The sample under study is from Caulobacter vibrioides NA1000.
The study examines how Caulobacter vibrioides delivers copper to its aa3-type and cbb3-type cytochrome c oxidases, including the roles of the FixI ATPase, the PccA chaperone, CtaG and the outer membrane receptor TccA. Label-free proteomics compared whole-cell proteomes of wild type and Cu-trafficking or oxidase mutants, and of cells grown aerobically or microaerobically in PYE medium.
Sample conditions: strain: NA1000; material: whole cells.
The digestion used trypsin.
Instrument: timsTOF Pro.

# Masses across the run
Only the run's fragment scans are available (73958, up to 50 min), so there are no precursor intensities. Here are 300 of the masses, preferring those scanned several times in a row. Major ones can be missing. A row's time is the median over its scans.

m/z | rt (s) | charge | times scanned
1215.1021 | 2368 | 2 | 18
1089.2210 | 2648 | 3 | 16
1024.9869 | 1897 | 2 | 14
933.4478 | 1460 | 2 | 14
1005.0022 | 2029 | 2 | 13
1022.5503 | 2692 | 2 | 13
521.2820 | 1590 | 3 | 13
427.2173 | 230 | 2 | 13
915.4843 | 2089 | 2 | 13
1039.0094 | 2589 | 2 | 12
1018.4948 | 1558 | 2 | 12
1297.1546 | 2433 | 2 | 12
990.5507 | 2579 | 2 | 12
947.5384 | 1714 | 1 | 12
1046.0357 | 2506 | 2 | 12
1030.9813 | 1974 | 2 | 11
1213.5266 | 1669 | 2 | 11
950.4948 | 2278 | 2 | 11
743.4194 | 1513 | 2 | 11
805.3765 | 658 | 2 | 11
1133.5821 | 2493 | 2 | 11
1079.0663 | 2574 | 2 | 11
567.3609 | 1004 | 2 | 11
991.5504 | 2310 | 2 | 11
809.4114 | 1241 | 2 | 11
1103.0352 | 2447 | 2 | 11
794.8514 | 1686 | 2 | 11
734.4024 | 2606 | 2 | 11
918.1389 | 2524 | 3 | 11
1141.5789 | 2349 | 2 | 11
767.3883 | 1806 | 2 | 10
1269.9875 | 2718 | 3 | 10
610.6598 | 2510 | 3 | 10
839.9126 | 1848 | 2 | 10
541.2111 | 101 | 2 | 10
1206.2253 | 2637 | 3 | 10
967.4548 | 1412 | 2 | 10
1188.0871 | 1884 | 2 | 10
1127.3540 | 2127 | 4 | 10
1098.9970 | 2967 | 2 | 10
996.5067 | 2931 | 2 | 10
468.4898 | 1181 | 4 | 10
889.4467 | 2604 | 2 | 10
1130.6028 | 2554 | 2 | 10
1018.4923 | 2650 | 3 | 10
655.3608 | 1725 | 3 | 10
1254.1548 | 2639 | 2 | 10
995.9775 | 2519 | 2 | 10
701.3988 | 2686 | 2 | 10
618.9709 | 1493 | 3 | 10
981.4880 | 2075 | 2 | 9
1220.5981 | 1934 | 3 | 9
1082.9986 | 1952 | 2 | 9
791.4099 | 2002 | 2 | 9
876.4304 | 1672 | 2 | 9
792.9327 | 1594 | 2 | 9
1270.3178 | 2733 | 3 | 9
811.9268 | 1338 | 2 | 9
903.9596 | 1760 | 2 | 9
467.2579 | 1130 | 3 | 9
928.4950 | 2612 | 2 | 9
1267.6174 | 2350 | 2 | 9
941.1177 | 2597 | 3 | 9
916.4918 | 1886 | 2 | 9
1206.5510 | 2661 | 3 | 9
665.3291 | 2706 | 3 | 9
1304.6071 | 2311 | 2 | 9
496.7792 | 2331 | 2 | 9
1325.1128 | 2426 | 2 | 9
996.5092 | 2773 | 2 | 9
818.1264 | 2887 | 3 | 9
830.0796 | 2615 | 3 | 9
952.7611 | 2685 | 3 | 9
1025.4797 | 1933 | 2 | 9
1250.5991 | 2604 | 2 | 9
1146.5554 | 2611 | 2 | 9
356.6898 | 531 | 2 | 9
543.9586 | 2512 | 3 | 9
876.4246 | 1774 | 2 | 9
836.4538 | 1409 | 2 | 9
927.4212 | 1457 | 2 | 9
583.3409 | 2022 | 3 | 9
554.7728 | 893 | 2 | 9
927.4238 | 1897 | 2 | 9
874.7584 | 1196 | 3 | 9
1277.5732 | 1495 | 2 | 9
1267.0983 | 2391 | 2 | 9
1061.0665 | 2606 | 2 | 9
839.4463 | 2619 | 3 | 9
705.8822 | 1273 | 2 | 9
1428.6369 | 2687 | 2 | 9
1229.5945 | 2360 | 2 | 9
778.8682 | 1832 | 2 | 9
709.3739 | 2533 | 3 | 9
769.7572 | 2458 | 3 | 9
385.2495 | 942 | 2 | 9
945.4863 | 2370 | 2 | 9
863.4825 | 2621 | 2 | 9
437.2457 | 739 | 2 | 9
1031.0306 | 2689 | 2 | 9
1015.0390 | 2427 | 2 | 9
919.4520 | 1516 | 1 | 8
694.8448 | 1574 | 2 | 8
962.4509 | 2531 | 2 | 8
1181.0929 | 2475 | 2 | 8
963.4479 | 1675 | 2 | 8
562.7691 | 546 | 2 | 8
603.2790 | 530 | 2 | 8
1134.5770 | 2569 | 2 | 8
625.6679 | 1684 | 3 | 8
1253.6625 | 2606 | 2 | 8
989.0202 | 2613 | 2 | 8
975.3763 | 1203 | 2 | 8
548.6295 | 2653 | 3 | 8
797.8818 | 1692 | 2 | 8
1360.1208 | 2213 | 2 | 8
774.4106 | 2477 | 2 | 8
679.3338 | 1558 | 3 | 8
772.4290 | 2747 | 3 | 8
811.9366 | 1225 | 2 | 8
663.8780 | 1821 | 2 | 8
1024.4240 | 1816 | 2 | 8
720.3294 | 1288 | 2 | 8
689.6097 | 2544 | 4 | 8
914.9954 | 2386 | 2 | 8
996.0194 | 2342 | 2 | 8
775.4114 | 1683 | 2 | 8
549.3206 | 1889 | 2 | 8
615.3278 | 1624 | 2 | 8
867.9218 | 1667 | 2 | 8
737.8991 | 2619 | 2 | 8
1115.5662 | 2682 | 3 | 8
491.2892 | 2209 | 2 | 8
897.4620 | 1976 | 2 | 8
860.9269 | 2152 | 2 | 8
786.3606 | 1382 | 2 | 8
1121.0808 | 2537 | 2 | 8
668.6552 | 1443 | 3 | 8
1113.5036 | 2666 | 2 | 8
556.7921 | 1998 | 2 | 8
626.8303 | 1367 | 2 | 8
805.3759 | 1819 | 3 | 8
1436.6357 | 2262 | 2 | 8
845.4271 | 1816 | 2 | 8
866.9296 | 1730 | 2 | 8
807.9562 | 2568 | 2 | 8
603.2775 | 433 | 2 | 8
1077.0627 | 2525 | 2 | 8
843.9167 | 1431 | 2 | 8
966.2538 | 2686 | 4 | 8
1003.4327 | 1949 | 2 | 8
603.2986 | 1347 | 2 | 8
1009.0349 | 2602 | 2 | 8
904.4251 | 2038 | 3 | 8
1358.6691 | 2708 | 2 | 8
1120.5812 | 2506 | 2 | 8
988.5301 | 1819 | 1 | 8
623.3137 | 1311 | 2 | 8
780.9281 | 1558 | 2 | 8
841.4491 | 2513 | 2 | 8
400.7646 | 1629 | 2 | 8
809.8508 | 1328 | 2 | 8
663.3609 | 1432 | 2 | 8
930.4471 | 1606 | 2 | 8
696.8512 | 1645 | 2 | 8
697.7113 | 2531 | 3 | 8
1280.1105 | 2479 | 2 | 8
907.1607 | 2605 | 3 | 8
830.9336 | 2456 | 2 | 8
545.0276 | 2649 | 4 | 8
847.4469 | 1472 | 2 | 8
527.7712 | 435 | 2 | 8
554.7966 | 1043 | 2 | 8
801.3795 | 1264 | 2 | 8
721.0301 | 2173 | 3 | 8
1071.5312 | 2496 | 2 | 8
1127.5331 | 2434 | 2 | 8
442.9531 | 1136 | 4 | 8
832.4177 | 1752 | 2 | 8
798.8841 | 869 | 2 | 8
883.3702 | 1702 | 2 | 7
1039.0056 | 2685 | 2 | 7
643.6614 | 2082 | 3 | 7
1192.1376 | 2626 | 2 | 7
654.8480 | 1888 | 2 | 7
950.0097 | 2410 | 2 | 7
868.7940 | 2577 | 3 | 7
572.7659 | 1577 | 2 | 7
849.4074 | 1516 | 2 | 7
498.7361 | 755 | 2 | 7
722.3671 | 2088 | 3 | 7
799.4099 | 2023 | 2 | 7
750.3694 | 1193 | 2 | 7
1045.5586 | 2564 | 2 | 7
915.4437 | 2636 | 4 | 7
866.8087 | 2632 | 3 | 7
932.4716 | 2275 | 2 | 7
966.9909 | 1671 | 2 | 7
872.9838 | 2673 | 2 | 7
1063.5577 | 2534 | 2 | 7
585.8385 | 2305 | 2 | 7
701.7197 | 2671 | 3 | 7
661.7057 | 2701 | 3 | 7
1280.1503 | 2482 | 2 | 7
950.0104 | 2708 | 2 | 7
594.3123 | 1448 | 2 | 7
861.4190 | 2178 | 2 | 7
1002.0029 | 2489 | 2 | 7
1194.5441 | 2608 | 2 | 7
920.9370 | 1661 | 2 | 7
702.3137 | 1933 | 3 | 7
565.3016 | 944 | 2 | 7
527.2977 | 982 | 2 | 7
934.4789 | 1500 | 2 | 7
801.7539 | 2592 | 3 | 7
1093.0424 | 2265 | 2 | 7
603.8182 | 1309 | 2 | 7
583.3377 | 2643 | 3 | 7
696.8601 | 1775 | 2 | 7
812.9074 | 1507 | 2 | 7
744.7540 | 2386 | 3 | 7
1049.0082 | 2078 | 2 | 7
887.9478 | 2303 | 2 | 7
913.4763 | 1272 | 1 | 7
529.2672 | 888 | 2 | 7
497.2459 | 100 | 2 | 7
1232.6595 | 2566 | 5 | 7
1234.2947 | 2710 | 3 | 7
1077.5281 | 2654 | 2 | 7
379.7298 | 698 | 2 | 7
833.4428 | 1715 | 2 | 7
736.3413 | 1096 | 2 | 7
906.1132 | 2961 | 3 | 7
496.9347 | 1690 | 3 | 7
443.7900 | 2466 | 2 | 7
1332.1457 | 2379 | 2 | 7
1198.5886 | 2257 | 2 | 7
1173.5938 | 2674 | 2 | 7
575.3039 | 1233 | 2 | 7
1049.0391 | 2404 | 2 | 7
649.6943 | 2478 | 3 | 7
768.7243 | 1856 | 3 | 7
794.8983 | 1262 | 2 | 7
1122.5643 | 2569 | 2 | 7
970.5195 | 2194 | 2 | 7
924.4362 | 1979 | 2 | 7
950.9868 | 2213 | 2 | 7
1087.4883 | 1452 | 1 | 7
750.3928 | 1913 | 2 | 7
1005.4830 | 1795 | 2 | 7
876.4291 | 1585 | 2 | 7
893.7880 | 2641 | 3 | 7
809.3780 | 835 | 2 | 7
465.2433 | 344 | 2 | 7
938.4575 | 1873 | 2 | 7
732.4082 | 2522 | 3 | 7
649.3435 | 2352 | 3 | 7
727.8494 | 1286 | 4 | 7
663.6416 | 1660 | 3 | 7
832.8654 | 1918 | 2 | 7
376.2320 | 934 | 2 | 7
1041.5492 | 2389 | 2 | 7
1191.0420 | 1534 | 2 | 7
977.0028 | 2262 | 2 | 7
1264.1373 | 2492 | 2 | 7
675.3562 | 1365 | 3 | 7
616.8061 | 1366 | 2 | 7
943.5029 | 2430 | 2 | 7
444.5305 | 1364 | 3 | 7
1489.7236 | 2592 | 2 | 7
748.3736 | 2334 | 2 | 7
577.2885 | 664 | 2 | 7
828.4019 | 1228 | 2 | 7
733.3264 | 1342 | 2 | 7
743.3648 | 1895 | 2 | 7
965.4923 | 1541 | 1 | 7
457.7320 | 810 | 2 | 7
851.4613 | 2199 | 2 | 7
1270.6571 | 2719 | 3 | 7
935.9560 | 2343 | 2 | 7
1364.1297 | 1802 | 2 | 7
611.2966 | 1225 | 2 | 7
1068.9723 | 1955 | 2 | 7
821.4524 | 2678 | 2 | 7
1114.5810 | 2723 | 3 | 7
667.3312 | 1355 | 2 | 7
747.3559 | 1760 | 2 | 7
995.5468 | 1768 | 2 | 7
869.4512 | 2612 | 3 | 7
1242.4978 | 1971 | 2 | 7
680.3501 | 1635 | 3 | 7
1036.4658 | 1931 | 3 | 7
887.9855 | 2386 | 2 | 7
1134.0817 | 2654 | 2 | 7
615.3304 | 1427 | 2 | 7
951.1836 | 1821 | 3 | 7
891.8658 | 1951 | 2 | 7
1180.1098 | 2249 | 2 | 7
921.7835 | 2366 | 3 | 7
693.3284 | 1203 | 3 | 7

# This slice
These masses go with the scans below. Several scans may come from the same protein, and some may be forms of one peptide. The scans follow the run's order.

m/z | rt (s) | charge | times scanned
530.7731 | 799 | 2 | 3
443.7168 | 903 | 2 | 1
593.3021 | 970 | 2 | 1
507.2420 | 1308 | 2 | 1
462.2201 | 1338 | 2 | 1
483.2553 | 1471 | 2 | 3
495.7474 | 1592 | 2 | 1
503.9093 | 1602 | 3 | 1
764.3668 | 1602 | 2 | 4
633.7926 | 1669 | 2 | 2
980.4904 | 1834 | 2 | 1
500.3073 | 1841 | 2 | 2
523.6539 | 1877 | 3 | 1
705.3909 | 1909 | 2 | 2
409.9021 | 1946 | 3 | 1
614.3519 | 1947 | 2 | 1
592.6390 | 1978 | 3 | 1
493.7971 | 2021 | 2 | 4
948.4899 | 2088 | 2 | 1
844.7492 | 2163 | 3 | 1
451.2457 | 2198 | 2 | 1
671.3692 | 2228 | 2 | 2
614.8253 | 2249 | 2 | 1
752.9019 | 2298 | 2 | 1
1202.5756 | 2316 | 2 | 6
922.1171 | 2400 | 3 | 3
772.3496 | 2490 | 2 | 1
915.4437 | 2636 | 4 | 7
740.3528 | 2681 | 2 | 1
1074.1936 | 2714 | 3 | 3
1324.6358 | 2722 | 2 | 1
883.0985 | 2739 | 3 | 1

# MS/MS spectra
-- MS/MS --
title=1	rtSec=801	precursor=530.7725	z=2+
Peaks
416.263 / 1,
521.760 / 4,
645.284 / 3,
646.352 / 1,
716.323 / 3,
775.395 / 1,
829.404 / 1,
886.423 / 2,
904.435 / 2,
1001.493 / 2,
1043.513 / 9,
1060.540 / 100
Peak assignments: y4+ 416.263 | y6+ +TE 646.352 | y7+ +E 775.395 | y8+ +E 904.435 | b5+ 645.284 | b6+ +A 716.323 | b7+ +I 829.404 | b8+ +G 886.423 | parent-H2O++ 521.760 | parent+ 1060.540
Best match: REETEAIGR (confidence 90%)
Source protein: TonB-dependent outer membrane receptor ChvT (chvT, A0A0H3CCA6)

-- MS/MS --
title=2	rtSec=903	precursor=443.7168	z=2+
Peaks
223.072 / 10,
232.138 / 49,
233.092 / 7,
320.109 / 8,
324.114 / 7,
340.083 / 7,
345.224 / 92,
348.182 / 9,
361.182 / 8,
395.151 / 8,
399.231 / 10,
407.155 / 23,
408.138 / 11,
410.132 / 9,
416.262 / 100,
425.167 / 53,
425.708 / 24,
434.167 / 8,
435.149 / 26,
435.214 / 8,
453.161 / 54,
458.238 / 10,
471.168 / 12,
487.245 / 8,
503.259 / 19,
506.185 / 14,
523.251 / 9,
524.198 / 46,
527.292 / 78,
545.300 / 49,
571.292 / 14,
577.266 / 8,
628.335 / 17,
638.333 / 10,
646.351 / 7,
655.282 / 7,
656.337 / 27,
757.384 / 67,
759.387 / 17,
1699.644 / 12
Peak assignments: no ion series assigned
Best match: unidentified

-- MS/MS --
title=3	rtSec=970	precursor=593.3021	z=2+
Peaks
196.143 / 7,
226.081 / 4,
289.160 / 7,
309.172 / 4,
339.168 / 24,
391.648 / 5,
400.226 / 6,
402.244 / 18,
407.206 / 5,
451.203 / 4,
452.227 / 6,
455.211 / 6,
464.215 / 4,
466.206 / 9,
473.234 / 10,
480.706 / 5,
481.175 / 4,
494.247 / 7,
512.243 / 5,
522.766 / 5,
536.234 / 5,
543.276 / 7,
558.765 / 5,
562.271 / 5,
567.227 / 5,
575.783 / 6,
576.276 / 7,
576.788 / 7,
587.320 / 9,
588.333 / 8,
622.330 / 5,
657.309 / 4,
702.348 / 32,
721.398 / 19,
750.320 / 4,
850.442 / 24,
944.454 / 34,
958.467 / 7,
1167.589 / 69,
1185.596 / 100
Peak assignments: y2+ +NR 289.160 | y3+ +L 402.244 | y5+ +GQ 587.320 | y6+ +D 702.348 | y8+ +NQ 944.454 | y8-NH3++ 464.215 | b3-NH3+ 339.168 | parent+ 1185.596
Best match: QINQDGQLNR (confidence 99%)
Source protein: TonB-dependent outer membrane receptor ChvT (chvT, A0A0H3CCA6)

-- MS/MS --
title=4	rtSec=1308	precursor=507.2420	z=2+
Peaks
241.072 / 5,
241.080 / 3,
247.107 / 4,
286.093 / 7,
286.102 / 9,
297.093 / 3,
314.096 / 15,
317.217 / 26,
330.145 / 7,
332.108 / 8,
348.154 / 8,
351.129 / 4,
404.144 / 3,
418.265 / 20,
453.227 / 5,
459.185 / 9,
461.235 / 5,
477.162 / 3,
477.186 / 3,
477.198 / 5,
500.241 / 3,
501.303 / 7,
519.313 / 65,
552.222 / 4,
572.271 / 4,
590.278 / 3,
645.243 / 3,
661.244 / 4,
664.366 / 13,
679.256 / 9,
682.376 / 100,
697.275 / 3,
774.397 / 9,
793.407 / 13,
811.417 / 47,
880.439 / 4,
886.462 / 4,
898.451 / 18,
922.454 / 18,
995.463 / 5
Peak assignments: y3+ +IGK 317.217 | y4+ +T 418.265 | y5+ +T 519.313 | y6+ +Y 682.376 | y7+ +E 811.417 | y8+ +S 898.451 | b3+ +N[Deamidated]SE 332.108 | y5-H2O+ 501.303 | y6-H2O+ 664.366 | y7-H2O+ 793.407 | y8-H2O+ 880.439 | b3-H2O+ 314.096 | b4-H2O+ 477.162 | b6-H2O+ 679.256
Best match: N[Deamidated]SEYTTIGK (confidence 99%)
Source protein: TonB-dependent outer membrane receptor ChvT (chvT, A0A0H3CCA6)

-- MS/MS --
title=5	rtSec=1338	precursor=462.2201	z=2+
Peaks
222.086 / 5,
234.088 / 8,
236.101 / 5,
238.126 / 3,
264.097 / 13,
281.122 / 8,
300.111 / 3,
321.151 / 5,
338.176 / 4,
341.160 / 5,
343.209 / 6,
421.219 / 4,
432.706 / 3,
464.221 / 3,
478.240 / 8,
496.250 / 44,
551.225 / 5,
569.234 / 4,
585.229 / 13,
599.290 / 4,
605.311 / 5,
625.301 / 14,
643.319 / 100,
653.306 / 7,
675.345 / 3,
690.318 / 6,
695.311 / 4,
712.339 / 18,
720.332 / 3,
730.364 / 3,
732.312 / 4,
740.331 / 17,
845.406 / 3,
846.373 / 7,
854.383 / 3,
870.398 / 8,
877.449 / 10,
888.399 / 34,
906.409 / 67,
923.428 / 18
Peak assignments: y2+ +YR 338.176 | y4+ +GT 496.250 | y5+ +F 643.319 | y6+ +S[Dehydrated] 712.339 | b3+ +NPS[Dehydrated] 281.122 | y2-NH3+ 321.151 | y3-H2O+ 421.219 | y4-H2O+ 478.240 | y5-H2O+ 625.301 | y6-NH3+ 695.311 | b3-NH3+ 264.097 | b6-NH3+ 569.234 | parent+ 923.428
Best match: NPS[Dehydrated]FGTYR (confidence 90%)
Source protein: TonB-dependent outer membrane receptor ChvT (chvT, A0A0H3CCA6)

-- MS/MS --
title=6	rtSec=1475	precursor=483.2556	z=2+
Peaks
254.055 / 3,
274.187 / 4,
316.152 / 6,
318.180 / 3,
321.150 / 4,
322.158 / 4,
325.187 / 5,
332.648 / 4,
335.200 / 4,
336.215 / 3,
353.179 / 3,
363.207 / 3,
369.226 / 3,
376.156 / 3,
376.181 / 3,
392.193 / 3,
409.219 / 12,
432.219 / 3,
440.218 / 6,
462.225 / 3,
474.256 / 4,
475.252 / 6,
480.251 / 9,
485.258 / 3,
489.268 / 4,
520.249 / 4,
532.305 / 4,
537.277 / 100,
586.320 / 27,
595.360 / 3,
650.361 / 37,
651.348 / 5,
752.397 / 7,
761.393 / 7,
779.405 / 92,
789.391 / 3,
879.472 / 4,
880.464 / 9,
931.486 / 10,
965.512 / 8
Peak assignments: y3+ +AYR 409.219 | y4+ +A 480.251 | y5+ +G 537.277 | y6+ +I 650.361 | y7+ +E 779.405 | b3+ +SVE 316.152 | y3-NH3+ 392.193 | y5-NH3+ 520.249 | y7-H2O+ 761.393
Best match: SVEIGAAYR (confidence 99%)
Source protein: TonB-dependent outer membrane receptor ChvT (chvT, A0A0H3CCA6)

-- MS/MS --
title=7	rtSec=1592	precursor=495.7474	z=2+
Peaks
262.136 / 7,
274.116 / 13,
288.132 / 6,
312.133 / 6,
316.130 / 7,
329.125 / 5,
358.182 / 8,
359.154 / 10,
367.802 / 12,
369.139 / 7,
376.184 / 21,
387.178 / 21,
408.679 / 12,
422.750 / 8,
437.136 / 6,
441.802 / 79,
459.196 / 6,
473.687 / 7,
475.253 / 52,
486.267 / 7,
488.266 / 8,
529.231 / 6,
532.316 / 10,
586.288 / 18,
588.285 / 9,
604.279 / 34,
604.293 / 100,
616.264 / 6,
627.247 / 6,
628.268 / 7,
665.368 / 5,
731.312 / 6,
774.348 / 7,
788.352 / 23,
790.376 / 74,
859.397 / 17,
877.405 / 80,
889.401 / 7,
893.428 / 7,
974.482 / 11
Peak assignments: y2+ +DK 262.136 | y3+ +N 376.184 | y4+ +V 475.253 | y5+ +E 604.293 | y6+ +W 790.376 | y7+ +S 877.405 | y3-NH3+ 359.154 | y5-H2O+ 586.288 | y6-NH3++ 387.178 | y7-H2O+ 859.397 | int. WE-CO 288.132 | int. WE 316.130
Best match: LSWEVNDK (confidence 99%)
Source protein: TonB-dependent outer membrane receptor ChvT (chvT, A0A0H3CCA6)

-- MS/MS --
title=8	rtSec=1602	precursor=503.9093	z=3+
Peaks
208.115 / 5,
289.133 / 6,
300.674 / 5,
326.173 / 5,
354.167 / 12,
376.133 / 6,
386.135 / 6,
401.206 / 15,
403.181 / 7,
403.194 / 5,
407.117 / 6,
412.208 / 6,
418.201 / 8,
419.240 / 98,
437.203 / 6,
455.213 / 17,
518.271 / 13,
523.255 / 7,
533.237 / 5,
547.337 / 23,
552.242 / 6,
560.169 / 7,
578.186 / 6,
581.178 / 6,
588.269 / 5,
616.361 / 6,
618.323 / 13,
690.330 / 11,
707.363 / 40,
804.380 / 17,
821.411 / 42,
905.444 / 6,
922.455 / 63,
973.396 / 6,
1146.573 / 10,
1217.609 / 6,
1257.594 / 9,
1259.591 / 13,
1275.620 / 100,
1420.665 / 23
Peak assignments: y3+ +PFR 419.240 | y4+ +K 547.337 | y5+ +C[Carbamidomethyl] 707.363 | y6+ +N 821.411 | y7+ +T 922.455 | y8++ +I 518.271 | y9+ +E[Dehydrated] 1146.573 | y10+ +E 1275.620 | b5+ 588.269 | y5-NH3+ 690.330 | y6-NH3+ 804.380 | y7-NH3+ 905.444 | y10-H2O+ 1257.594 | y11-H2O+ 1420.665 | int. C[Carbamidomethyl]K 289.133 | int. E[Dehydrated]IT 326.173 | int. EE[Dehydrated]I 354.167 | int. EE[Dehydrated]IT 455.213
Best match: AYEE[Dehydrated]ITNC[Carbamidomethyl]KPFR (confidence 60%) / AYE[Dehydrated]EITNC[Carbamidomethyl]KPFR (confidence 30%)
Source protein: TonB-dependent outer membrane receptor ChvT (chvT, A0A0H3CCA6)

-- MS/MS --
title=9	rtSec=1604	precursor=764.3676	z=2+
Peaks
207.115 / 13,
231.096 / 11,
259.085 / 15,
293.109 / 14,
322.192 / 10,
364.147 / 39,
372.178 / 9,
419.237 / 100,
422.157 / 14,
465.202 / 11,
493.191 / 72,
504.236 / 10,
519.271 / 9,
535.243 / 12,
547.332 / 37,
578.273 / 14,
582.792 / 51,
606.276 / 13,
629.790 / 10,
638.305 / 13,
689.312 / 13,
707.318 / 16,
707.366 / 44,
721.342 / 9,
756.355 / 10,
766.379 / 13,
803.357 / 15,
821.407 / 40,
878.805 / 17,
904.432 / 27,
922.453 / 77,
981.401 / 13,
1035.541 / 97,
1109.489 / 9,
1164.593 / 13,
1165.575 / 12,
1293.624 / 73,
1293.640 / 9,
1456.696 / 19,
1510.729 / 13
Peak assignments: y2+ +FR 322.192 | y3+ +P 419.237 | y4+ +K 547.332 | y5+ +C[Carbamidomethyl] 707.366 | y6+ +N 821.407 | y7+ +T 922.453 | y8+ +I 1035.541 | y9+ +E 1164.593 | y9++ 582.792 | y10+ +E 1293.624 | y11+ +Y 1456.696 | b3+ +AYE 364.147 | b4+ +E 493.191 | b5+ +I 606.276 | b6+ +T 707.318 | b8+ +NC[Carbamidomethyl] 981.401 | b9+ +K 1109.489 | y7-H2O+ 904.432 | y10-H2O++ 638.305 | b6-H2O+ 689.312 | b7-H2O+ 803.357 | a2+ 207.115 | int. EEI 372.178 | int. YEE 422.157
Best match: AYEEITNC[Carbamidomethyl]KPFR (confidence 99%)
Source protein: TonB-dependent outer membrane receptor ChvT (chvT, A0A0H3CCA6)

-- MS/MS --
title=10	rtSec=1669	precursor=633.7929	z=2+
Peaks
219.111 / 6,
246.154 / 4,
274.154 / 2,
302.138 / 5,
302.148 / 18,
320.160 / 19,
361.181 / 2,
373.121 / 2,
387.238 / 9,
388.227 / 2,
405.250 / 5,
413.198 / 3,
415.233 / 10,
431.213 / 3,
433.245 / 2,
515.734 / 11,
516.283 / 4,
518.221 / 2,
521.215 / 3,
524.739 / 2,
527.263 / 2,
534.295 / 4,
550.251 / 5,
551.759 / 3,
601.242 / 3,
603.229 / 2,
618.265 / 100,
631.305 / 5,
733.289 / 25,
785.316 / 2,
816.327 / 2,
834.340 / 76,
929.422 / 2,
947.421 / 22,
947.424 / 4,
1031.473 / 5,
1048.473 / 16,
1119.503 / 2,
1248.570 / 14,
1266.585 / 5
Peak assignments: y2+ +AR 246.154 | y3+ +D 361.181 | y4+ +C[Carbamidomethyl] 521.215 | y5+ +P 618.265 | y6+ +D 733.289 | y7+ +T 834.340 | y8+ +I 947.424 | y9+ +T 1048.473 | y9++ 524.739 | y10+ +A 1119.503 | b2+ +FA 219.111 | b3+ +T 320.160 | b4+ +I 433.245 | b5+ +T 534.295 | y5-NH3+ 601.242 | y7-H2O+ 816.327 | y8-H2O+ 929.422 | y9-H2O++ 515.734 | b3-H2O+ 302.148 | b4-H2O+ 415.233 | b5-H2O+ 516.283 | b6-H2O+ 631.305 | a4+ 405.250 | int. TITD 431.213
Best match: FATITDPC[Carbamidomethyl]DAR (confidence 99%)
Source protein: TonB-dependent outer membrane receptor ChvT (chvT, A0A0H3CCA6)

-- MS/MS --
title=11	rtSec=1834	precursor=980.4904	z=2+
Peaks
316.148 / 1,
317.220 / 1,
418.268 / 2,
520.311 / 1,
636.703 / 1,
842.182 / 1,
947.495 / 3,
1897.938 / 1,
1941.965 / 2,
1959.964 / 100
Peak assignments: y3+ +IGK 317.220 | y4+ +T 418.268 | b3+ +SVE 316.148 | b9+ 947.495
Best match: SVEIGAAYRNSEYTTIGK selected as M+1 (confidence 40%) / SVEIGAAYRN[Deamidated]SEYTTIGK (confidence 15%)
Source protein: TonB-dependent outer membrane receptor ChvT (chvT, A0A0H3CCA6), if the peptide is right

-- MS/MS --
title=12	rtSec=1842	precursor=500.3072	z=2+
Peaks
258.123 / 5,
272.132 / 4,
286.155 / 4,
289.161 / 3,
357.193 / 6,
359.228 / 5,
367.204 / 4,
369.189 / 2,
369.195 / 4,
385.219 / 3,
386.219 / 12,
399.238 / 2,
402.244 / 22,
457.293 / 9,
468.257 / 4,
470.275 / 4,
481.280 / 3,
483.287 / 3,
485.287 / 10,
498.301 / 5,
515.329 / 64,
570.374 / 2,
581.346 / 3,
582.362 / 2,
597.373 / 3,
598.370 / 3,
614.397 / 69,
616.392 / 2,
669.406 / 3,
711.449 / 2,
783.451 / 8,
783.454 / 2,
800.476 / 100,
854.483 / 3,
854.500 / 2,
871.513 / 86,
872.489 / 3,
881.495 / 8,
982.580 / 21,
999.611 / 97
Peak assignments: y2+ +NR 289.161 | y3+ +L 402.244 | y4+ +L 515.329 | y5+ +V 614.397 | y6+ +W 800.476 | y7+ +A 871.513 | b3+ +KAW 386.219 | b4+ +V 485.287 | b5+ +L 598.370 | b6+ +L 711.449 | y2-NH3+ 272.132 | y3-NH3+ 385.219 | y4-NH3+ 498.301 | y5-NH3+ 597.373 | y6-NH3+ 783.451 | y7-NH3+ 854.483 | b3-NH3+ 369.195 | b4-NH3+ 468.257 | b5-NH3+ 581.346 | a4+ 457.293 | a5+ 570.374 | parent+ 999.611 | int. AW 258.123 | int. WV 286.155 | int. AWV 357.193 | int. WVL 399.238 | int. AWVL 470.275
Best match: KAWVLLNR (confidence 99%)
Source protein: TonB-dependent outer membrane receptor ChvT (chvT, A0A0H3CCA6)

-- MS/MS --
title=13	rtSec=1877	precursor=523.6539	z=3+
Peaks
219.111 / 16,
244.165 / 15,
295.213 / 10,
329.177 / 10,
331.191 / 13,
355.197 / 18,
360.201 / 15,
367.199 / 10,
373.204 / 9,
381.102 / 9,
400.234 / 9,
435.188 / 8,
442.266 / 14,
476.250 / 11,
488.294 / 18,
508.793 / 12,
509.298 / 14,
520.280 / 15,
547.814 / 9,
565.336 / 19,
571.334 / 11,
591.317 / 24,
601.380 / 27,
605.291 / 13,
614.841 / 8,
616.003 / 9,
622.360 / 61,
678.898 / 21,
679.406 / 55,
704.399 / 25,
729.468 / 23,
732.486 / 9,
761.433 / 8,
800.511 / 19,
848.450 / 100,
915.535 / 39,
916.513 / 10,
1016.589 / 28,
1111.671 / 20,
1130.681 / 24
Peak assignments: y3+ +ANR 360.201 | y4+ +K 488.294 | y5+ +I 601.380 | y6+ +K 729.468 | y7+ +A 800.511 | y8+ +D 915.535 | y9+ +T 1016.589 | y9++ 508.793 | y10++ +L 565.336 | y11++ +N 622.360 | y12++ +I 678.898 | y10-H2O+ 1111.671 | int. INLT 442.266 | y9++ M+1 509.298
Best match: VLINLTDAKIKANR (confidence 99%)
Source protein: TonB-dependent outer membrane receptor ChvT (chvT, A0A0H3CCA6)

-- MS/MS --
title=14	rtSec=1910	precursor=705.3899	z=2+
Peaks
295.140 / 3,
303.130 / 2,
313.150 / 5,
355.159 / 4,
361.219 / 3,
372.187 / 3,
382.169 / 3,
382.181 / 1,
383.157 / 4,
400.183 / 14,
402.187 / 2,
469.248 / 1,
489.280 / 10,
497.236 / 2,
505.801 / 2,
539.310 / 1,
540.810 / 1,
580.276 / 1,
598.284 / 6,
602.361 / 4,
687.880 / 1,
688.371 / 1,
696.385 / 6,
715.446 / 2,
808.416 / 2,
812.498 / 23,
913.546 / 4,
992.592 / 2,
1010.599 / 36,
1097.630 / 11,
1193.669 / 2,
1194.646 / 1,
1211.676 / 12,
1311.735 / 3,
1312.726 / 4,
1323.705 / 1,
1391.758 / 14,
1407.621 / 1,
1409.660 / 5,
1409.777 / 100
Peak assignments: y3+ +VSR 361.219 | y4+ +Q 489.280 | y5+ +I 602.361 | y6+ +L 715.446 | y7+ +P 812.498 | y8+ +T 913.546 | y9+ +P 1010.599 | y9++ 505.801 | y10+ +S 1097.630 | y11+ +N 1211.676 | y12+ +T 1312.726 | b3+ +PTN 313.150 | b4+ +S 400.183 | b5+ +P 497.236 | b6+ +T 598.284 | b8+ +PL 808.416 | y9-H2O+ 992.592 | y10-NH3++ 540.810 | y11-H2O+ 1193.669 | y11-NH3+ 1194.646 | b3-H2O+ 295.140 | b4-H2O+ 382.169 | b4-NH3+ 383.157 | b6-H2O+ 580.276 | a4+ 372.187 | parent-H2O++ 696.385 | parent+ 1409.777 | int. TNS 303.130
Best match: PTNSPTPLIQVSR (confidence 99%)
Source protein: TonB-dependent outer membrane receptor ChvT (chvT, A0A0H3CCA6)

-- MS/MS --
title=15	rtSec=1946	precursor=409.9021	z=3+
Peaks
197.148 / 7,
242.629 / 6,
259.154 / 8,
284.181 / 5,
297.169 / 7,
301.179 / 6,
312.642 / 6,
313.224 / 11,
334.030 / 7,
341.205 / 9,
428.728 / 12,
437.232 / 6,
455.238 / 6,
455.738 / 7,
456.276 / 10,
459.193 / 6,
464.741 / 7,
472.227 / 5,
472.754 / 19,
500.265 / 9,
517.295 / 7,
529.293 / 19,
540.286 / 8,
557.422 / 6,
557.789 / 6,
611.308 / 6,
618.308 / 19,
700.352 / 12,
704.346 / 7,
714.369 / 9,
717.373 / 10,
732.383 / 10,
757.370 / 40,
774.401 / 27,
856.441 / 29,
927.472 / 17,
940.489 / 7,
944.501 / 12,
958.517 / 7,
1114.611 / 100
Peak assignments: y3+ +WRR 517.295 | y3++ 259.154 | y5+ +AE 717.373 | y6+ +G 774.401 | y7++ +V 437.232 | y8+ +A 944.501 | y8++ 472.754 | y9++ +L 529.293 | y10+ +G 1114.611 | y3-NH3+ 500.265 | y5-NH3+ 700.352 | y6-NH3+ 757.370 | y7-NH3+ 856.441 | y7-NH3++ 428.728 | y8-NH3+ 927.472 | int. EWR 472.227
Best match: IGLAVGAEWRR (confidence 99%)
Source protein: TonB-dependent outer membrane receptor ChvT (chvT, A0A0H3CCA6)

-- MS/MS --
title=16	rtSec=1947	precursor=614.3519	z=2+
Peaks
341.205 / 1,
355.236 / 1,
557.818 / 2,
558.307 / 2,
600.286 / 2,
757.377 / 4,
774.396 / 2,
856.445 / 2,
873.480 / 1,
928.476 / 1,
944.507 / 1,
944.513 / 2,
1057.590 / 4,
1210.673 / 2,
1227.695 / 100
Peak assignments: y6+ 774.396 | y7+ +V 873.480 | y8+ +A 944.507 | y9+ +L 1057.590 | y10++ +G 557.818 | b4+ 355.236 | y6-NH3+ 757.377 | y7-NH3+ 856.445 | parent+ 1227.695
Best match: IGLAVGAEWRR (confidence 90%)
Source protein: TonB-dependent outer membrane receptor ChvT (chvT, A0A0H3CCA6)

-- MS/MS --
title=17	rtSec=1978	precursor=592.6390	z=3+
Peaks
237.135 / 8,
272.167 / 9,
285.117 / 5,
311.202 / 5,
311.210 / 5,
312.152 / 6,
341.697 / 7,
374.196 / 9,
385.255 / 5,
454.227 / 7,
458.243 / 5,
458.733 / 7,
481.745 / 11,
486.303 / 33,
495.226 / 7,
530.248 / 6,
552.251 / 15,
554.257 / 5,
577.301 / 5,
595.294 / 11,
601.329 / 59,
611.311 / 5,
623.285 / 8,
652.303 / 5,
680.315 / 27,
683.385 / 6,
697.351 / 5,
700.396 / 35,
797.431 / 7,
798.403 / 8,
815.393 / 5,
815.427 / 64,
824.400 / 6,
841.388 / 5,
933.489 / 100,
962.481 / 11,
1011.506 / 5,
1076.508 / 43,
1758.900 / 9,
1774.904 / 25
Peak assignments: y2+ +PR 272.167 | y3+ +I 385.255 | y4+ +T 486.303 | y5+ +D 601.329 | y6+ +V 700.396 | y7+ +D 815.427 | b2+ +HV 237.135 | b5+ +GSN 495.226 | b6+ +G 552.251 | b7+ +A 623.285 | b7++ 312.152 | b8+ +G 680.315 | b12+ 1076.508 | y6-NH3+ 683.385 | y6-H2O++ 341.697 | y7-NH3+ 798.403 | b12-NH3++ 530.248 | a7+ 595.294
Best match: HVGSNGAGLS[Dehydrated]VDVDTIPR (confidence 85%)
Source protein: TonB-dependent outer membrane receptor ChvT (chvT, A0A0H3CCA6)

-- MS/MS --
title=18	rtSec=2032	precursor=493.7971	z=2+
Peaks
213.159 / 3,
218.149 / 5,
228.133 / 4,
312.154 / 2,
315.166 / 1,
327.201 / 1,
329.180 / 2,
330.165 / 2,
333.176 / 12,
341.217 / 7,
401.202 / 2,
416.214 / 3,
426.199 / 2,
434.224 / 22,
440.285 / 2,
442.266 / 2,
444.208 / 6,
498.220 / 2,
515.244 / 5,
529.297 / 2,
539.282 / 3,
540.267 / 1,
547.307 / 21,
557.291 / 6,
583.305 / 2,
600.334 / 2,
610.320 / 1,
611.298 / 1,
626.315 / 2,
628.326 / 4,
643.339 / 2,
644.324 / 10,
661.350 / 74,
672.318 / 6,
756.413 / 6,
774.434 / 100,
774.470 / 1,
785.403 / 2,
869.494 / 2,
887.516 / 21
Against scan 13, this peptide measures about 582.36 Da lighter. Shifted by that mass: scan 13's y7+ to 218.149 (y2+ here), y8+ to 333.176 (y3+ here), y9+ to 434.224 (y4+ here).
Peak assignments: y2+ +AK 218.149 | y3+ +D 333.176 | y4+ +T 434.224 | y5+ +L 547.307 | y6+ +N 661.350 | y7+ +I 774.434 | y8+ +L 887.516 | b2+ +VL 213.159 | b4+ +IN 440.285 | y3-H2O+ 315.166 | y4-H2O+ 416.214 | y5-H2O+ 529.297 | y6-H2O+ 643.339 | y6-NH3+ 644.324 | int. IN 228.133 | int. LTD-H2O 312.154 | int. NLT 329.180 | int. LTD 330.165 | int. LIN 341.217 | int. LTDA 401.202 | int. INLT 442.266 | int. NLTD 444.208
Best match: VLINLTDAK (confidence 99%)
Source protein: TonB-dependent outer membrane receptor ChvT (chvT, A0A0H3CCA6)

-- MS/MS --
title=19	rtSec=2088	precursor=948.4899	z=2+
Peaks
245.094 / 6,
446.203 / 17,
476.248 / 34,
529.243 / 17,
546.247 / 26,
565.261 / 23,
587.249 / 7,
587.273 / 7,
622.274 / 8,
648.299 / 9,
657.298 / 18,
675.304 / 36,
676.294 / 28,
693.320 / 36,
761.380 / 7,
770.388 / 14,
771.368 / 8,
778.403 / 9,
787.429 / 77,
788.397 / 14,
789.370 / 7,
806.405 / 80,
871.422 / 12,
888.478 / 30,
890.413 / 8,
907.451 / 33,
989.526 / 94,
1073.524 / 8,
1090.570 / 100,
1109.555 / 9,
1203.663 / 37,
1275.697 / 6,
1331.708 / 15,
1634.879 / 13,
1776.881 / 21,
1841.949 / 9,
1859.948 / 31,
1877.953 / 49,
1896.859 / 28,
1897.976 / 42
Peak assignments: y4+ 476.248 | y7+ +PTI 787.429 | y8+ +T 888.478 | y9+ +T 989.526 | y10+ +T 1090.570 | y11+ +I 1203.663 | y13+ +GA 1331.708 | y16+ +TTT 1634.879 | b5+ 565.261 | b6+ +G 622.274 | b7+ +A 693.320 | b8+ +I 806.405 | b9+ +T 907.451 | b11+ +TT 1109.555 | b2-NH3+ 245.094 | b4-H2O+ 446.203 | b7-H2O+ 675.304 | b7-NH3+ 676.294 | b8-H2O+ 788.397 | b8-NH3+ 789.370 | b9-NH3+ 890.413
Best match: FNTTTGAITTTPTISDVR (confidence 99%)
Source protein: TonB-dependent outer membrane receptor ChvT (chvT, A0A0H3CCA6)

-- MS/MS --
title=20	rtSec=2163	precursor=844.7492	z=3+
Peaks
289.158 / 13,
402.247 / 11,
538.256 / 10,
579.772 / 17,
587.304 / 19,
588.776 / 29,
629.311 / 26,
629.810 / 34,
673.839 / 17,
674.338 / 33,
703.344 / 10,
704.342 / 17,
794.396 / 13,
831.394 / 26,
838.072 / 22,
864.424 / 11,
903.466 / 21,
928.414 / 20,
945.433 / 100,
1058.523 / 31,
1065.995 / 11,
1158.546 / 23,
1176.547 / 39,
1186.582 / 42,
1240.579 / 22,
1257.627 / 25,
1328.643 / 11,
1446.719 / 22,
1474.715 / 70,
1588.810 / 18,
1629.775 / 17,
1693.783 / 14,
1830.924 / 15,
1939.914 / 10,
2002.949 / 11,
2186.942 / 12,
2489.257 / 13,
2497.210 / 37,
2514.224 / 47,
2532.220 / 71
Peak assignments: y2+ +NR 289.158 | y3+ +L 402.247 | y6+ +DGQ[Deamidated] 703.344 | y7+ +Q 831.394 | y8+ +N 945.433 | y9+ +I 1058.523 | y10+ +Q 1186.582 | y11+ +A 1257.627 | y11++ 629.311 | y15+ 1629.775 | b8+ 903.466 | b10++ +DG 538.256 | b11+ +T 1176.547 | b11++ 588.776 | b13++ +VA 673.839 | b14+ +Q 1474.715 | b15++ +I 794.396 | b20++ 1065.995 | y8-NH3+ 928.414 | y11-NH3+ 1240.579 | b11-H2O+ 1158.546 | b11-H2O++ 579.772 | b12-NH3++ 629.810 | b13-H2O+ 1328.643 | a14+ 1446.719 | parent+ 2532.220
Best match: KNFDGLEVDGTVAQINQDGQ[Deamidated]LNR (confidence 90%) / KNFDGLEVDGTVAQINQ[Deamidated]DGQLNR (confidence 5%)
Source protein: TonB-dependent outer membrane receptor ChvT (chvT, A0A0H3CCA6)

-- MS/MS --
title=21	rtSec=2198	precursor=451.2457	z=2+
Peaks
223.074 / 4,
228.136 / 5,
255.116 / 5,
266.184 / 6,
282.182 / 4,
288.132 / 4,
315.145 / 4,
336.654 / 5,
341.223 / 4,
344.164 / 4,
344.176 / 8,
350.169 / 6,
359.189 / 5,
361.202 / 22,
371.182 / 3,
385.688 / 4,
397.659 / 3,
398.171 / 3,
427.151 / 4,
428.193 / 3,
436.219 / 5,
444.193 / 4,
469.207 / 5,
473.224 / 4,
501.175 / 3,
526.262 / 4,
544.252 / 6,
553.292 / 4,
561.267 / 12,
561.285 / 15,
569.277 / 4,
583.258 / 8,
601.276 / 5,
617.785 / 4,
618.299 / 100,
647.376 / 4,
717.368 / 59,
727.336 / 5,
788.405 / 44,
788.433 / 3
Peak assignments: y2+ +WR 361.202 | y4+ +AE 561.285 | y5+ +G 618.299 | y6+ +V 717.368 | y6++ 359.189 | y7+ +A 788.405 | b4+ 341.223 | y2-NH3+ 344.176 | y3-NH3+ 473.224 | y4-NH3+ 544.252 | y5-NH3+ 601.276 | b3-H2O+ 266.184 | int. AVG 228.136 | int. GAEW 444.193
Best match: LAVGAEWR (confidence 99%)
Source protein: TonB-dependent outer membrane receptor ChvT (chvT, A0A0H3CCA6)

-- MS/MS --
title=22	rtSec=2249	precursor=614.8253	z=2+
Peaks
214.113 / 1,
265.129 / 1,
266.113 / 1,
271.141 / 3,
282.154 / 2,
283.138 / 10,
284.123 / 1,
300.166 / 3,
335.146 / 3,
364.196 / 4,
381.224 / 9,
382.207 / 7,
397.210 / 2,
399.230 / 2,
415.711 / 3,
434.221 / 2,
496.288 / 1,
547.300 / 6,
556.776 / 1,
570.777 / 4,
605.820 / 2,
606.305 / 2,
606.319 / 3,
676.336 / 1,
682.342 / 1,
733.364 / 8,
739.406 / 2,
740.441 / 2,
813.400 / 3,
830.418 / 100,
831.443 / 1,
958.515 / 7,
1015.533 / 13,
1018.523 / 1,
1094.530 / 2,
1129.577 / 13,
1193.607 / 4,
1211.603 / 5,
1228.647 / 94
Peak assignments: y2+ +C[Carbamidomethyl]R 335.146 | y3+ +V 434.221 | y4+ +I 547.300 | y5+ +E 676.336 | y6+ +G 733.364 | y7+ +P 830.418 | y7++ 415.711 | y8+ +K 958.515 | y9+ +G 1015.533 | y10+ +N 1129.577 | b3+ +VNG 271.141 | b4+ +K 399.230 | b5+ +P 496.288 | b7+ +GE 682.342 | y7-NH3+ 813.400 | y10-NH3++ 556.776 | b4-H2O+ 381.224 | b4-NH3+ 382.207 | parent-H2O++ 605.820 | parent-NH3++ 606.319 | parent+ 1228.647 | int. PGE-H2O 266.113 | int. PGE 284.123 | int. NGK 300.166 | int. PGEI 397.210
Best match: VNGKPGEIVC[Carbamidomethyl]R (confidence 99%)
Source protein: TonB-dependent outer membrane receptor ChvT (chvT, A0A0H3CCA6)

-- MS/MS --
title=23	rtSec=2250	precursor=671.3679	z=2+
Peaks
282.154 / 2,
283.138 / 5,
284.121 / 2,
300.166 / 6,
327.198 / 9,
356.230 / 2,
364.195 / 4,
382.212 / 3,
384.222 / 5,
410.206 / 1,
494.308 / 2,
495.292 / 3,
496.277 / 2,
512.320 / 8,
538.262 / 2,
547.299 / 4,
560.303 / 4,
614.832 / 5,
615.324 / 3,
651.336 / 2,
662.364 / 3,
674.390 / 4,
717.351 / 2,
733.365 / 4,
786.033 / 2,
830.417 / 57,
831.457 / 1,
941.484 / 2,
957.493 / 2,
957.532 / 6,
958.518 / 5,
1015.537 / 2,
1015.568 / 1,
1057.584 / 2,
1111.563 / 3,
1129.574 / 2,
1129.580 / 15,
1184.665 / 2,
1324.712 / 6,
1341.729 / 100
Against scan 22, the neutral mass is about 113.09 Da heavier. Shared peaks include scan 22's y4+, y6+, y7+, y8+, y9+ and y10+. Moved by the same mass: that scan's b3+ to 384.222 (b4+ here), b4+ to 512.320 (b5+ here).
Peak assignments: y4+ 547.299 | y6+ +GE 733.365 | y7+ +P 830.417 | y8+ +K 958.518 | y9+ +G 1015.537 | y10+ +N 1129.580 | y11++ +V 614.832 | b3+ +IVN 327.198 | b4+ +G 384.222 | b5+ +K 512.320 | y8-NH3+ 941.484 | y10-H2O+ 1111.563 | b5-H2O+ 494.308 | b5-NH3+ 495.292 | a4+ 356.230 | parent-H2O++ 662.364 | parent+ 1341.729 | int. NGK 300.166 | int. PGEIV 496.277
Best match: IVNGKPGEIVC[Carbamidomethyl]R (confidence 99%)
Source protein: TonB-dependent outer membrane receptor ChvT (chvT, A0A0H3CCA6)

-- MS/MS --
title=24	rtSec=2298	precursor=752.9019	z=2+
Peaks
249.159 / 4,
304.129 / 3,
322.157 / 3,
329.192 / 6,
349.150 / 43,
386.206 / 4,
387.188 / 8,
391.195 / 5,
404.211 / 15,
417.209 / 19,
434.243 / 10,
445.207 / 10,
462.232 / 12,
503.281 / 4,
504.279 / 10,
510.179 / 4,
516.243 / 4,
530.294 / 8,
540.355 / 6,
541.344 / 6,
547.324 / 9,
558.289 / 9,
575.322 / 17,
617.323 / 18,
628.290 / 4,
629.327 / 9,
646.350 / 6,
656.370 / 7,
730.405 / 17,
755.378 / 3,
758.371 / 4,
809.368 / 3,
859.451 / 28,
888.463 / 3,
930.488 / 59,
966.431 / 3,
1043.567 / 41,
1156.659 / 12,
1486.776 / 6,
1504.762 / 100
Peak assignments: y3+ +QEK 404.211 | y4+ +V 503.281 | y5+ +N 617.323 | y6+ +I 730.405 | y7+ +E 859.451 | y8+ +A 930.488 | y9+ +L 1043.567 | y10+ +L 1156.659 | b3+ +ANY 349.150 | b4+ +L 462.232 | b5+ +L 575.322 | b6+ +A 646.350 | y3-H2O+ 386.206 | y3-NH3+ 387.188 | b4-NH3+ 445.207 | b5-NH3+ 558.289 | b6-NH3+ 629.327 | b7-NH3+ 758.371 | a5+ 547.324 | int. NYL 391.195 | int. NYLL 504.279
Best match: ANYLLAEINVQEK (confidence 98%)
Source protein: TonB-dependent outer membrane receptor ChvT (chvT, A0A0H3CCA6)

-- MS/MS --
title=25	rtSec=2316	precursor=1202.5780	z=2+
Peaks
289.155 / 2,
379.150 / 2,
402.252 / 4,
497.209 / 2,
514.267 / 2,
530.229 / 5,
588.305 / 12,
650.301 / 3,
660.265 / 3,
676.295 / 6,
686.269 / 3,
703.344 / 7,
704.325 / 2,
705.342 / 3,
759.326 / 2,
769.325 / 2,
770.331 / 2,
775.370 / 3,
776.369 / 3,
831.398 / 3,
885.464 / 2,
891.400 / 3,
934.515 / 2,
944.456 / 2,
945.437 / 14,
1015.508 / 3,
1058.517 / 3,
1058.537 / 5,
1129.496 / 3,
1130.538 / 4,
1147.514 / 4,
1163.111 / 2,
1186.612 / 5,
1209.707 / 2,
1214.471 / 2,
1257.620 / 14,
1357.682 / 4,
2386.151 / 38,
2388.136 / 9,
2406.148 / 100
Compared with scan 20, this peptide measures about 128.08 Da lighter. Shared peaks include scan 20's y3+, y6+, y7+, y8+, y9+ and y11+. Moved by the same mass: scan 20's b8+ to 775.370 (b7+ here).
Peak assignments: y3+ +LNR 402.252 | y5+ +GQ[Deamidated] 588.305 | y6+ +D 703.344 | y7+ +Q 831.398 | y8+ +N 945.437 | y9+ +I 1058.517 | y11+ +AQ 1257.620 | b6+ 676.295 | b7+ +V 775.370 | b11+ 1147.514 | y4-NH3+ 514.267 | b5-NH3+ 530.229 | b11-H2O+ 1129.496
Best match: NFDGLEVDGTVAQINQDGQ[Deamidated]LNR (confidence 80%) / NFDGLEVDGTVAQINQDGQLN[Deamidated]R (confidence 10%)
Source protein: TonB-dependent outer membrane receptor ChvT (chvT, A0A0H3CCA6)

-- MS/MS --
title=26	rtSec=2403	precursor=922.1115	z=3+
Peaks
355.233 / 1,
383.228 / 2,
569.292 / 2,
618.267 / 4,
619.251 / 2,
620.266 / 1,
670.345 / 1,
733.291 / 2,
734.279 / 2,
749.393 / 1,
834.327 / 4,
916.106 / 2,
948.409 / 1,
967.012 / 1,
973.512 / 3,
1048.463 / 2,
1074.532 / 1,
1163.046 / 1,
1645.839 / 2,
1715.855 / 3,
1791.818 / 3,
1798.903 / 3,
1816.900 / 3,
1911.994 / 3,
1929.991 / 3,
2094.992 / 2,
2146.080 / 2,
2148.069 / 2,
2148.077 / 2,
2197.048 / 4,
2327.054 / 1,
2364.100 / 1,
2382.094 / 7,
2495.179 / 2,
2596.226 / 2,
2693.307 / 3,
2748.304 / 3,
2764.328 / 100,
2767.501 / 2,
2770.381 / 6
Peak assignments: y5+ 619.251 | y6+ +D 734.279 | y8+ +IT 948.409 | y16+ 1791.818 | y18+ +FR 2094.992 | y20++ +ET 1163.046 | y21+ +G 2382.094 | y22+ +L 2495.179 | y23+ +T 2596.226 | y24+ +P 2693.307 | b4+ 383.228 | b6+ +GE 569.292 | b7+ +T 670.345 | b9+ +FR 973.512 | b14++ 749.393 | b16+ +FA 1715.855 | b17+ +T 1816.900 | b18+ +I 1929.991 | b20+ +TD 2146.080 | y21-H2O+ 2364.100 | b17-H2O+ 1798.903 | b18-H2O+ 1911.994 | a4+ 355.233 | parent-H2O+++ 916.106 | parent+ 2764.328
Best match: APTLGETFRPPTQTFATITDPC[Carbamidomethyl]DAR[Deamidated] (confidence 60%) / APTLGETFRPPTQ[Deamidated]TFATITDPC[Carbamidomethyl]DAR (confidence 25%)
Source protein: TonB-dependent outer membrane receptor ChvT (chvT, A0A0H3CCA6)

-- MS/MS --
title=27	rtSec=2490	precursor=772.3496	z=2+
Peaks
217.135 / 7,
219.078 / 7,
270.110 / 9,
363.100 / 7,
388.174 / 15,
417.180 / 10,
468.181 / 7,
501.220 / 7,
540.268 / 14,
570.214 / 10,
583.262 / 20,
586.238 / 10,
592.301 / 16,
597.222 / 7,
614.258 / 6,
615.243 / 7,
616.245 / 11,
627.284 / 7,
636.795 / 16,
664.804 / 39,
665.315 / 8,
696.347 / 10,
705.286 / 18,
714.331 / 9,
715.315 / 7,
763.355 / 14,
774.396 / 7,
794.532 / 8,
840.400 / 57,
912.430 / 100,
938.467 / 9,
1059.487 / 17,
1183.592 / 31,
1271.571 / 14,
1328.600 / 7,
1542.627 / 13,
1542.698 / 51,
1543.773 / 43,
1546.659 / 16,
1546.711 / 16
Peak assignments: y4+ 540.268 | y6+ +SS 714.331 | y8+ +PT 912.430 | y9+ +F 1059.487 | y11+ +PD 1271.571 | y12+ +G 1328.600 | y12++ 664.804 | y13++ +T 715.315 | y11-H2O++ 627.284 | b5-NH3+ 468.181 | b6-H2O+ 614.258 | b6-NH3+ 615.243 | parent-H2O++ 763.355 | int. GPD 270.110
Best match: NTGPDFPTSSYETK (confidence 99%)
Source protein: TonB-dependent outer membrane receptor ChvT (chvT, A0A0H3CCA6)

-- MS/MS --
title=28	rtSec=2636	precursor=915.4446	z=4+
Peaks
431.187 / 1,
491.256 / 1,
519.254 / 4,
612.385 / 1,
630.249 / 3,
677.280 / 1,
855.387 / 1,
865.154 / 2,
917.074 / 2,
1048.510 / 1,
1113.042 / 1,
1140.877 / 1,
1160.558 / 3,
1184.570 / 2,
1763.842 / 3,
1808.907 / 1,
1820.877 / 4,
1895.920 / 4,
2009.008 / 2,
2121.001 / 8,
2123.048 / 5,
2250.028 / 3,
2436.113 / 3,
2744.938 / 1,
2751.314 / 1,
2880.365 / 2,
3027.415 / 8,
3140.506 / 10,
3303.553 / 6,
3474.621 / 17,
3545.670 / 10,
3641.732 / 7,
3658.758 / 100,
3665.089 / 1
Peak assignments: y6+ 612.385 | y16+ 1808.907 | y17+ +S 1895.920 | y18+ +I 2009.008 | y19+ +N 2123.048 | y24+ 2751.314 | y25+ +E 2880.365 | y26+ +F 3027.415 | y27+ +L 3140.506 | y28+ +Y 3303.553 | y30+ +GN 3474.621 | y31+ +A 3545.670 | b5+ 519.254 | b15+ 1763.842 | parent+ 3658.758
Best match: LAGNYLFEQHDFTNISNPNEHIDFETGLGLPR (confidence 90%)
Source protein: TonB-dependent outer membrane receptor ChvT (chvT, A0A0H3CCA6)

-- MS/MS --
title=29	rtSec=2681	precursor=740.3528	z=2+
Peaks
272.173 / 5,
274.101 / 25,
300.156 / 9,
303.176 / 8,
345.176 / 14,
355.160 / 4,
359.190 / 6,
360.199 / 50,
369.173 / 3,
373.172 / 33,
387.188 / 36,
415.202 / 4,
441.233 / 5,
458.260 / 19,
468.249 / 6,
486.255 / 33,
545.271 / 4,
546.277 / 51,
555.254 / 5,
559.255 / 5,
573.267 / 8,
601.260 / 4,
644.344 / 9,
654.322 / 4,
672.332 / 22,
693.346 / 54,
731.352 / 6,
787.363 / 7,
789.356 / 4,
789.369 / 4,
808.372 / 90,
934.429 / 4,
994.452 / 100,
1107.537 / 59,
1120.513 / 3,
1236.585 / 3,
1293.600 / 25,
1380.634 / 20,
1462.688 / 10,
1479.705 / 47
Peak assignments: y3+ +AGR 303.176 | y4+ +G 360.199 | y5+ +W 546.277 | y6+ +F 693.346 | y7+ +D 808.372 | y8+ +W 994.452 | y9+ +L 1107.537 | y10+ +E 1236.585 | y11+ +G 1293.600 | y12+ +S 1380.634 | b4+ 373.172 | b5+ +L 486.255 | b6+ +W 672.332 | b7+ +D 787.363 | b8+ +F 934.429 | b9+ +W 1120.513 | y9-H2O++ 545.271 | b4-H2O+ 355.160 | b5-H2O+ 468.249 | b6-H2O+ 654.322 | a4+ 345.176 | a5+ 458.260 | a6+ 644.344 | parent-H2O++ 731.352 | parent+ 1479.705 | int. SGE 274.101 | int. GEL 300.156 | int. SGEL 387.188
Best match: VSGELWDFWGAGR (confidence 99%)
Source protein: TonB-dependent outer membrane receptor ChvT (chvT, A0A0H3CCA6)

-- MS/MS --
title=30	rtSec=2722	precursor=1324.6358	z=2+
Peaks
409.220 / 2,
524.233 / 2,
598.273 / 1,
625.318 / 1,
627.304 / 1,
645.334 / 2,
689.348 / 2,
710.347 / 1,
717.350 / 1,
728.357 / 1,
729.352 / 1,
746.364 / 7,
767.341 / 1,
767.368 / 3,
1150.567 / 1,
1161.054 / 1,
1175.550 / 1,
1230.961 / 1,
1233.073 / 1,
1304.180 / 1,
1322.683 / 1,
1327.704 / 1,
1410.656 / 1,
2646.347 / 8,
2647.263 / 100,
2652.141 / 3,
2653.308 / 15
Peak assignments: y3+ +YAR 409.220 | y6+ +SVN[Deamidated] 710.347 | y7+ +G 767.368 | b9+ 746.364 | b8-H2O+ 627.304 | b9-H2O+ 728.357
Best match: IGGTASGTTPAYGMIDFIQGSVN[Deamidated]YAR (confidence 55%)
Source protein: TonB-dependent outer membrane receptor ChvT (chvT, A0A0H3CCA6), if the peptide is right

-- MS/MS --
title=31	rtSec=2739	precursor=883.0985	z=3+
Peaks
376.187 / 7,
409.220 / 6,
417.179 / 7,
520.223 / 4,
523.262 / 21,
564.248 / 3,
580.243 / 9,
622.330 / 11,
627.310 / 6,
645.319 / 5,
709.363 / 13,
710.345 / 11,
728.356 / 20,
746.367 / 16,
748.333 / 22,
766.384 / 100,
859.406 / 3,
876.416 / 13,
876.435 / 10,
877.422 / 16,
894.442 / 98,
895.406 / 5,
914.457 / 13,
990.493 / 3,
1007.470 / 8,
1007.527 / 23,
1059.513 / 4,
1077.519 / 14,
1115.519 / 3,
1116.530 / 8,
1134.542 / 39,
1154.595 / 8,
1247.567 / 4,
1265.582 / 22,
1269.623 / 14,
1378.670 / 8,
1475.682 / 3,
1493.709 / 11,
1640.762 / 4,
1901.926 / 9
Peak assignments: y3+ +YAR 409.220 | y4+ +N 523.262 | y5+ +V 622.330 | y6+ +S 709.363 | y7+ +G 766.384 | y8+ +Q 894.442 | y9+ +I 1007.527 | y10+ +F 1154.595 | y11+ +D 1269.623 | y17+ 1901.926 | b8+ 645.319 | b9+ +T 746.367 | b11+ +PA 914.457 | b12+ +Y 1077.519 | b13+ +G 1134.542 | b14+ +M 1265.582 | b15+ +I 1378.670 | b17+ +DF 1640.762 | y8-H2O+ 876.435 | y9-NH3+ 990.493 | b8-H2O+ 627.310 | b9-H2O+ 728.356 | b12-H2O+ 1059.513 | b13-H2O+ 1116.530 | b14-H2O+ 1247.567 | b16-H2O+ 1475.682 | parent-NH3+++ 877.422 | int. IDF 376.187 | int. GMID 417.179 | int. PAYGM 520.223
Best match: IGGTASGTTPAYGMIDFIQGSVNYAR (confidence 99%)
Source protein: TonB-dependent outer membrane receptor ChvT (chvT, A0A0H3CCA6)

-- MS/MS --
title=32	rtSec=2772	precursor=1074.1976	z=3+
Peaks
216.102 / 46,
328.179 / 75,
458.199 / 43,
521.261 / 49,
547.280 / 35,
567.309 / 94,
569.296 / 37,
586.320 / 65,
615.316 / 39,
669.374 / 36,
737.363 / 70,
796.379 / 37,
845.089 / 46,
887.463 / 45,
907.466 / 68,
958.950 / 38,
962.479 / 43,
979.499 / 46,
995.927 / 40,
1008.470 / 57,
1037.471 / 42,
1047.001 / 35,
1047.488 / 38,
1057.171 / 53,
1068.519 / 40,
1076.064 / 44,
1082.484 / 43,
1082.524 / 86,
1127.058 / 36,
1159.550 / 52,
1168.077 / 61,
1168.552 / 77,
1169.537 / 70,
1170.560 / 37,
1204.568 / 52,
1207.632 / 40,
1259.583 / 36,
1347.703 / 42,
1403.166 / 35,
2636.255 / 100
Peak assignments: y6+ 737.363 | y8+ +GI 907.466 | y15++ 796.379 | y19++ 1047.001 | y20++ +A 1082.524 | y22++ +TA 1168.552 | y25+ +TAQ 2636.255 | y22-H2O++ 1159.550 | y24-NH3++ 1259.583 | y27-NH3++ 1403.166 | b6-H2O+ 567.309 | parent-NH3+++ 1068.519
Best match: DVIASVTAQTAANQC[Carbamidomethyl]VN[Deamidated]GDVLNAGIC[Carbamidomethyl]STITR (confidence 25%) / DVIASVTAQTAANQC[Carbamidomethyl]VNGDVLNAGIC[Carbamidomethyl]STITR selected as M+1 (confidence 10%)
Source protein: TonB-dependent outer membrane receptor ChvT (chvT, A0A0H3CCA6), if the peptide is right

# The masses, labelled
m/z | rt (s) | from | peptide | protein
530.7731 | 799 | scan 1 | REETEAIGR | chvT
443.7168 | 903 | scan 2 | no label | -
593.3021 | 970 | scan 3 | QINQDGQLNR | chvT
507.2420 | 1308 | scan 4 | N[Deamidated]SEYTTIGK | chvT
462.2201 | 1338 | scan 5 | NPS[Dehydrated]FGTYR | chvT
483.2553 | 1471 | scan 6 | SVEIGAAYR | chvT
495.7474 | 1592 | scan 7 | LSWEVNDK | chvT
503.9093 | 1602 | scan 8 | AYEE[Dehydrated]ITNC[Carbamidomethyl]KPFR (site uncertain) | chvT
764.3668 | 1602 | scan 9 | AYEEITNC[Carbamidomethyl]KPFR | chvT
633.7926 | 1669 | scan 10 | FATITDPC[Carbamidomethyl]DAR | chvT
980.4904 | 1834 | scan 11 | SVEIGAAYRNSEYTTIGK selected as M+1 (only a guess) | chvT, if the peptide is right
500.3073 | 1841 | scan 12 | KAWVLLNR | chvT
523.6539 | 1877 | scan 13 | VLINLTDAKIKANR | chvT
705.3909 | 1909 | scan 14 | PTNSPTPLIQVSR | chvT
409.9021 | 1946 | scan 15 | IGLAVGAEWRR | chvT
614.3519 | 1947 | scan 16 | IGLAVGAEWRR | chvT
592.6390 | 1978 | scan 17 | HVGSNGAGLS[Dehydrated]VDVDTIPR | chvT
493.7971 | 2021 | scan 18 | VLINLTDAK | chvT
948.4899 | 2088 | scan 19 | FNTTTGAITTTPTISDVR | chvT
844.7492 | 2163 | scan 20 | KNFDGLEVDGTVAQINQDGQ[Deamidated]LNR (site uncertain) | chvT
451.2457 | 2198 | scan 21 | LAVGAEWR | chvT
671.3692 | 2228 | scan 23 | IVNGKPGEIVC[Carbamidomethyl]R | chvT
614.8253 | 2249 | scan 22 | VNGKPGEIVC[Carbamidomethyl]R | chvT
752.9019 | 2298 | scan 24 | ANYLLAEINVQEK | chvT
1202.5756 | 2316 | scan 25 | NFDGLEVDGTVAQINQDGQ[Deamidated]LNR (site uncertain) | chvT
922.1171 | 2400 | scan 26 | APTLGETFRPPTQTFATITDPC[Carbamidomethyl]DAR[Deamidated] (site uncertain) | chvT
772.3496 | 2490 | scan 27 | NTGPDFPTSSYETK | chvT
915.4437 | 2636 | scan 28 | LAGNYLFEQHDFTNISNPNEHIDFETGLGLPR | chvT
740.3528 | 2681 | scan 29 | VSGELWDFWGAGR | chvT
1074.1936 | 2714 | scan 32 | DVIASVTAQTAANQC[Carbamidomethyl]VN[Deamidated]GDVLNAGIC[Carbamidomethyl]STITR (only a guess) | chvT, if the peptide is right
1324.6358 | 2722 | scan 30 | IGGTASGTTPAYGMIDFIQGSVN[Deamidated]YAR (uncertain) | chvT, if the peptide is right
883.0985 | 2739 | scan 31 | IGGTASGTTPAYGMIDFIQGSVNYAR | chvT

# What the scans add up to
- Scans 1, 3, 4, 5, 6, 7, 8, 9, 10, 12, 13, 14, 15, 16, 17, 18, 19, 20, 21, 22, 23, 24, 25, 26, 27, 28, 29 and 31: 26 peptides of TonB-dependent outer membrane receptor ChvT (chvT, A0A0H3CCA6). These scans cover residues 55-67, 129-146, 178-200, 239-246, 330-337, 456-473, 549-560, 592-603, 615-627, 637-668, 680-693, 712-729, 757-795, 892-917, 948-979 and 986-993 of its 1093 residues. Scans 11, 30 and 32 may belong here too.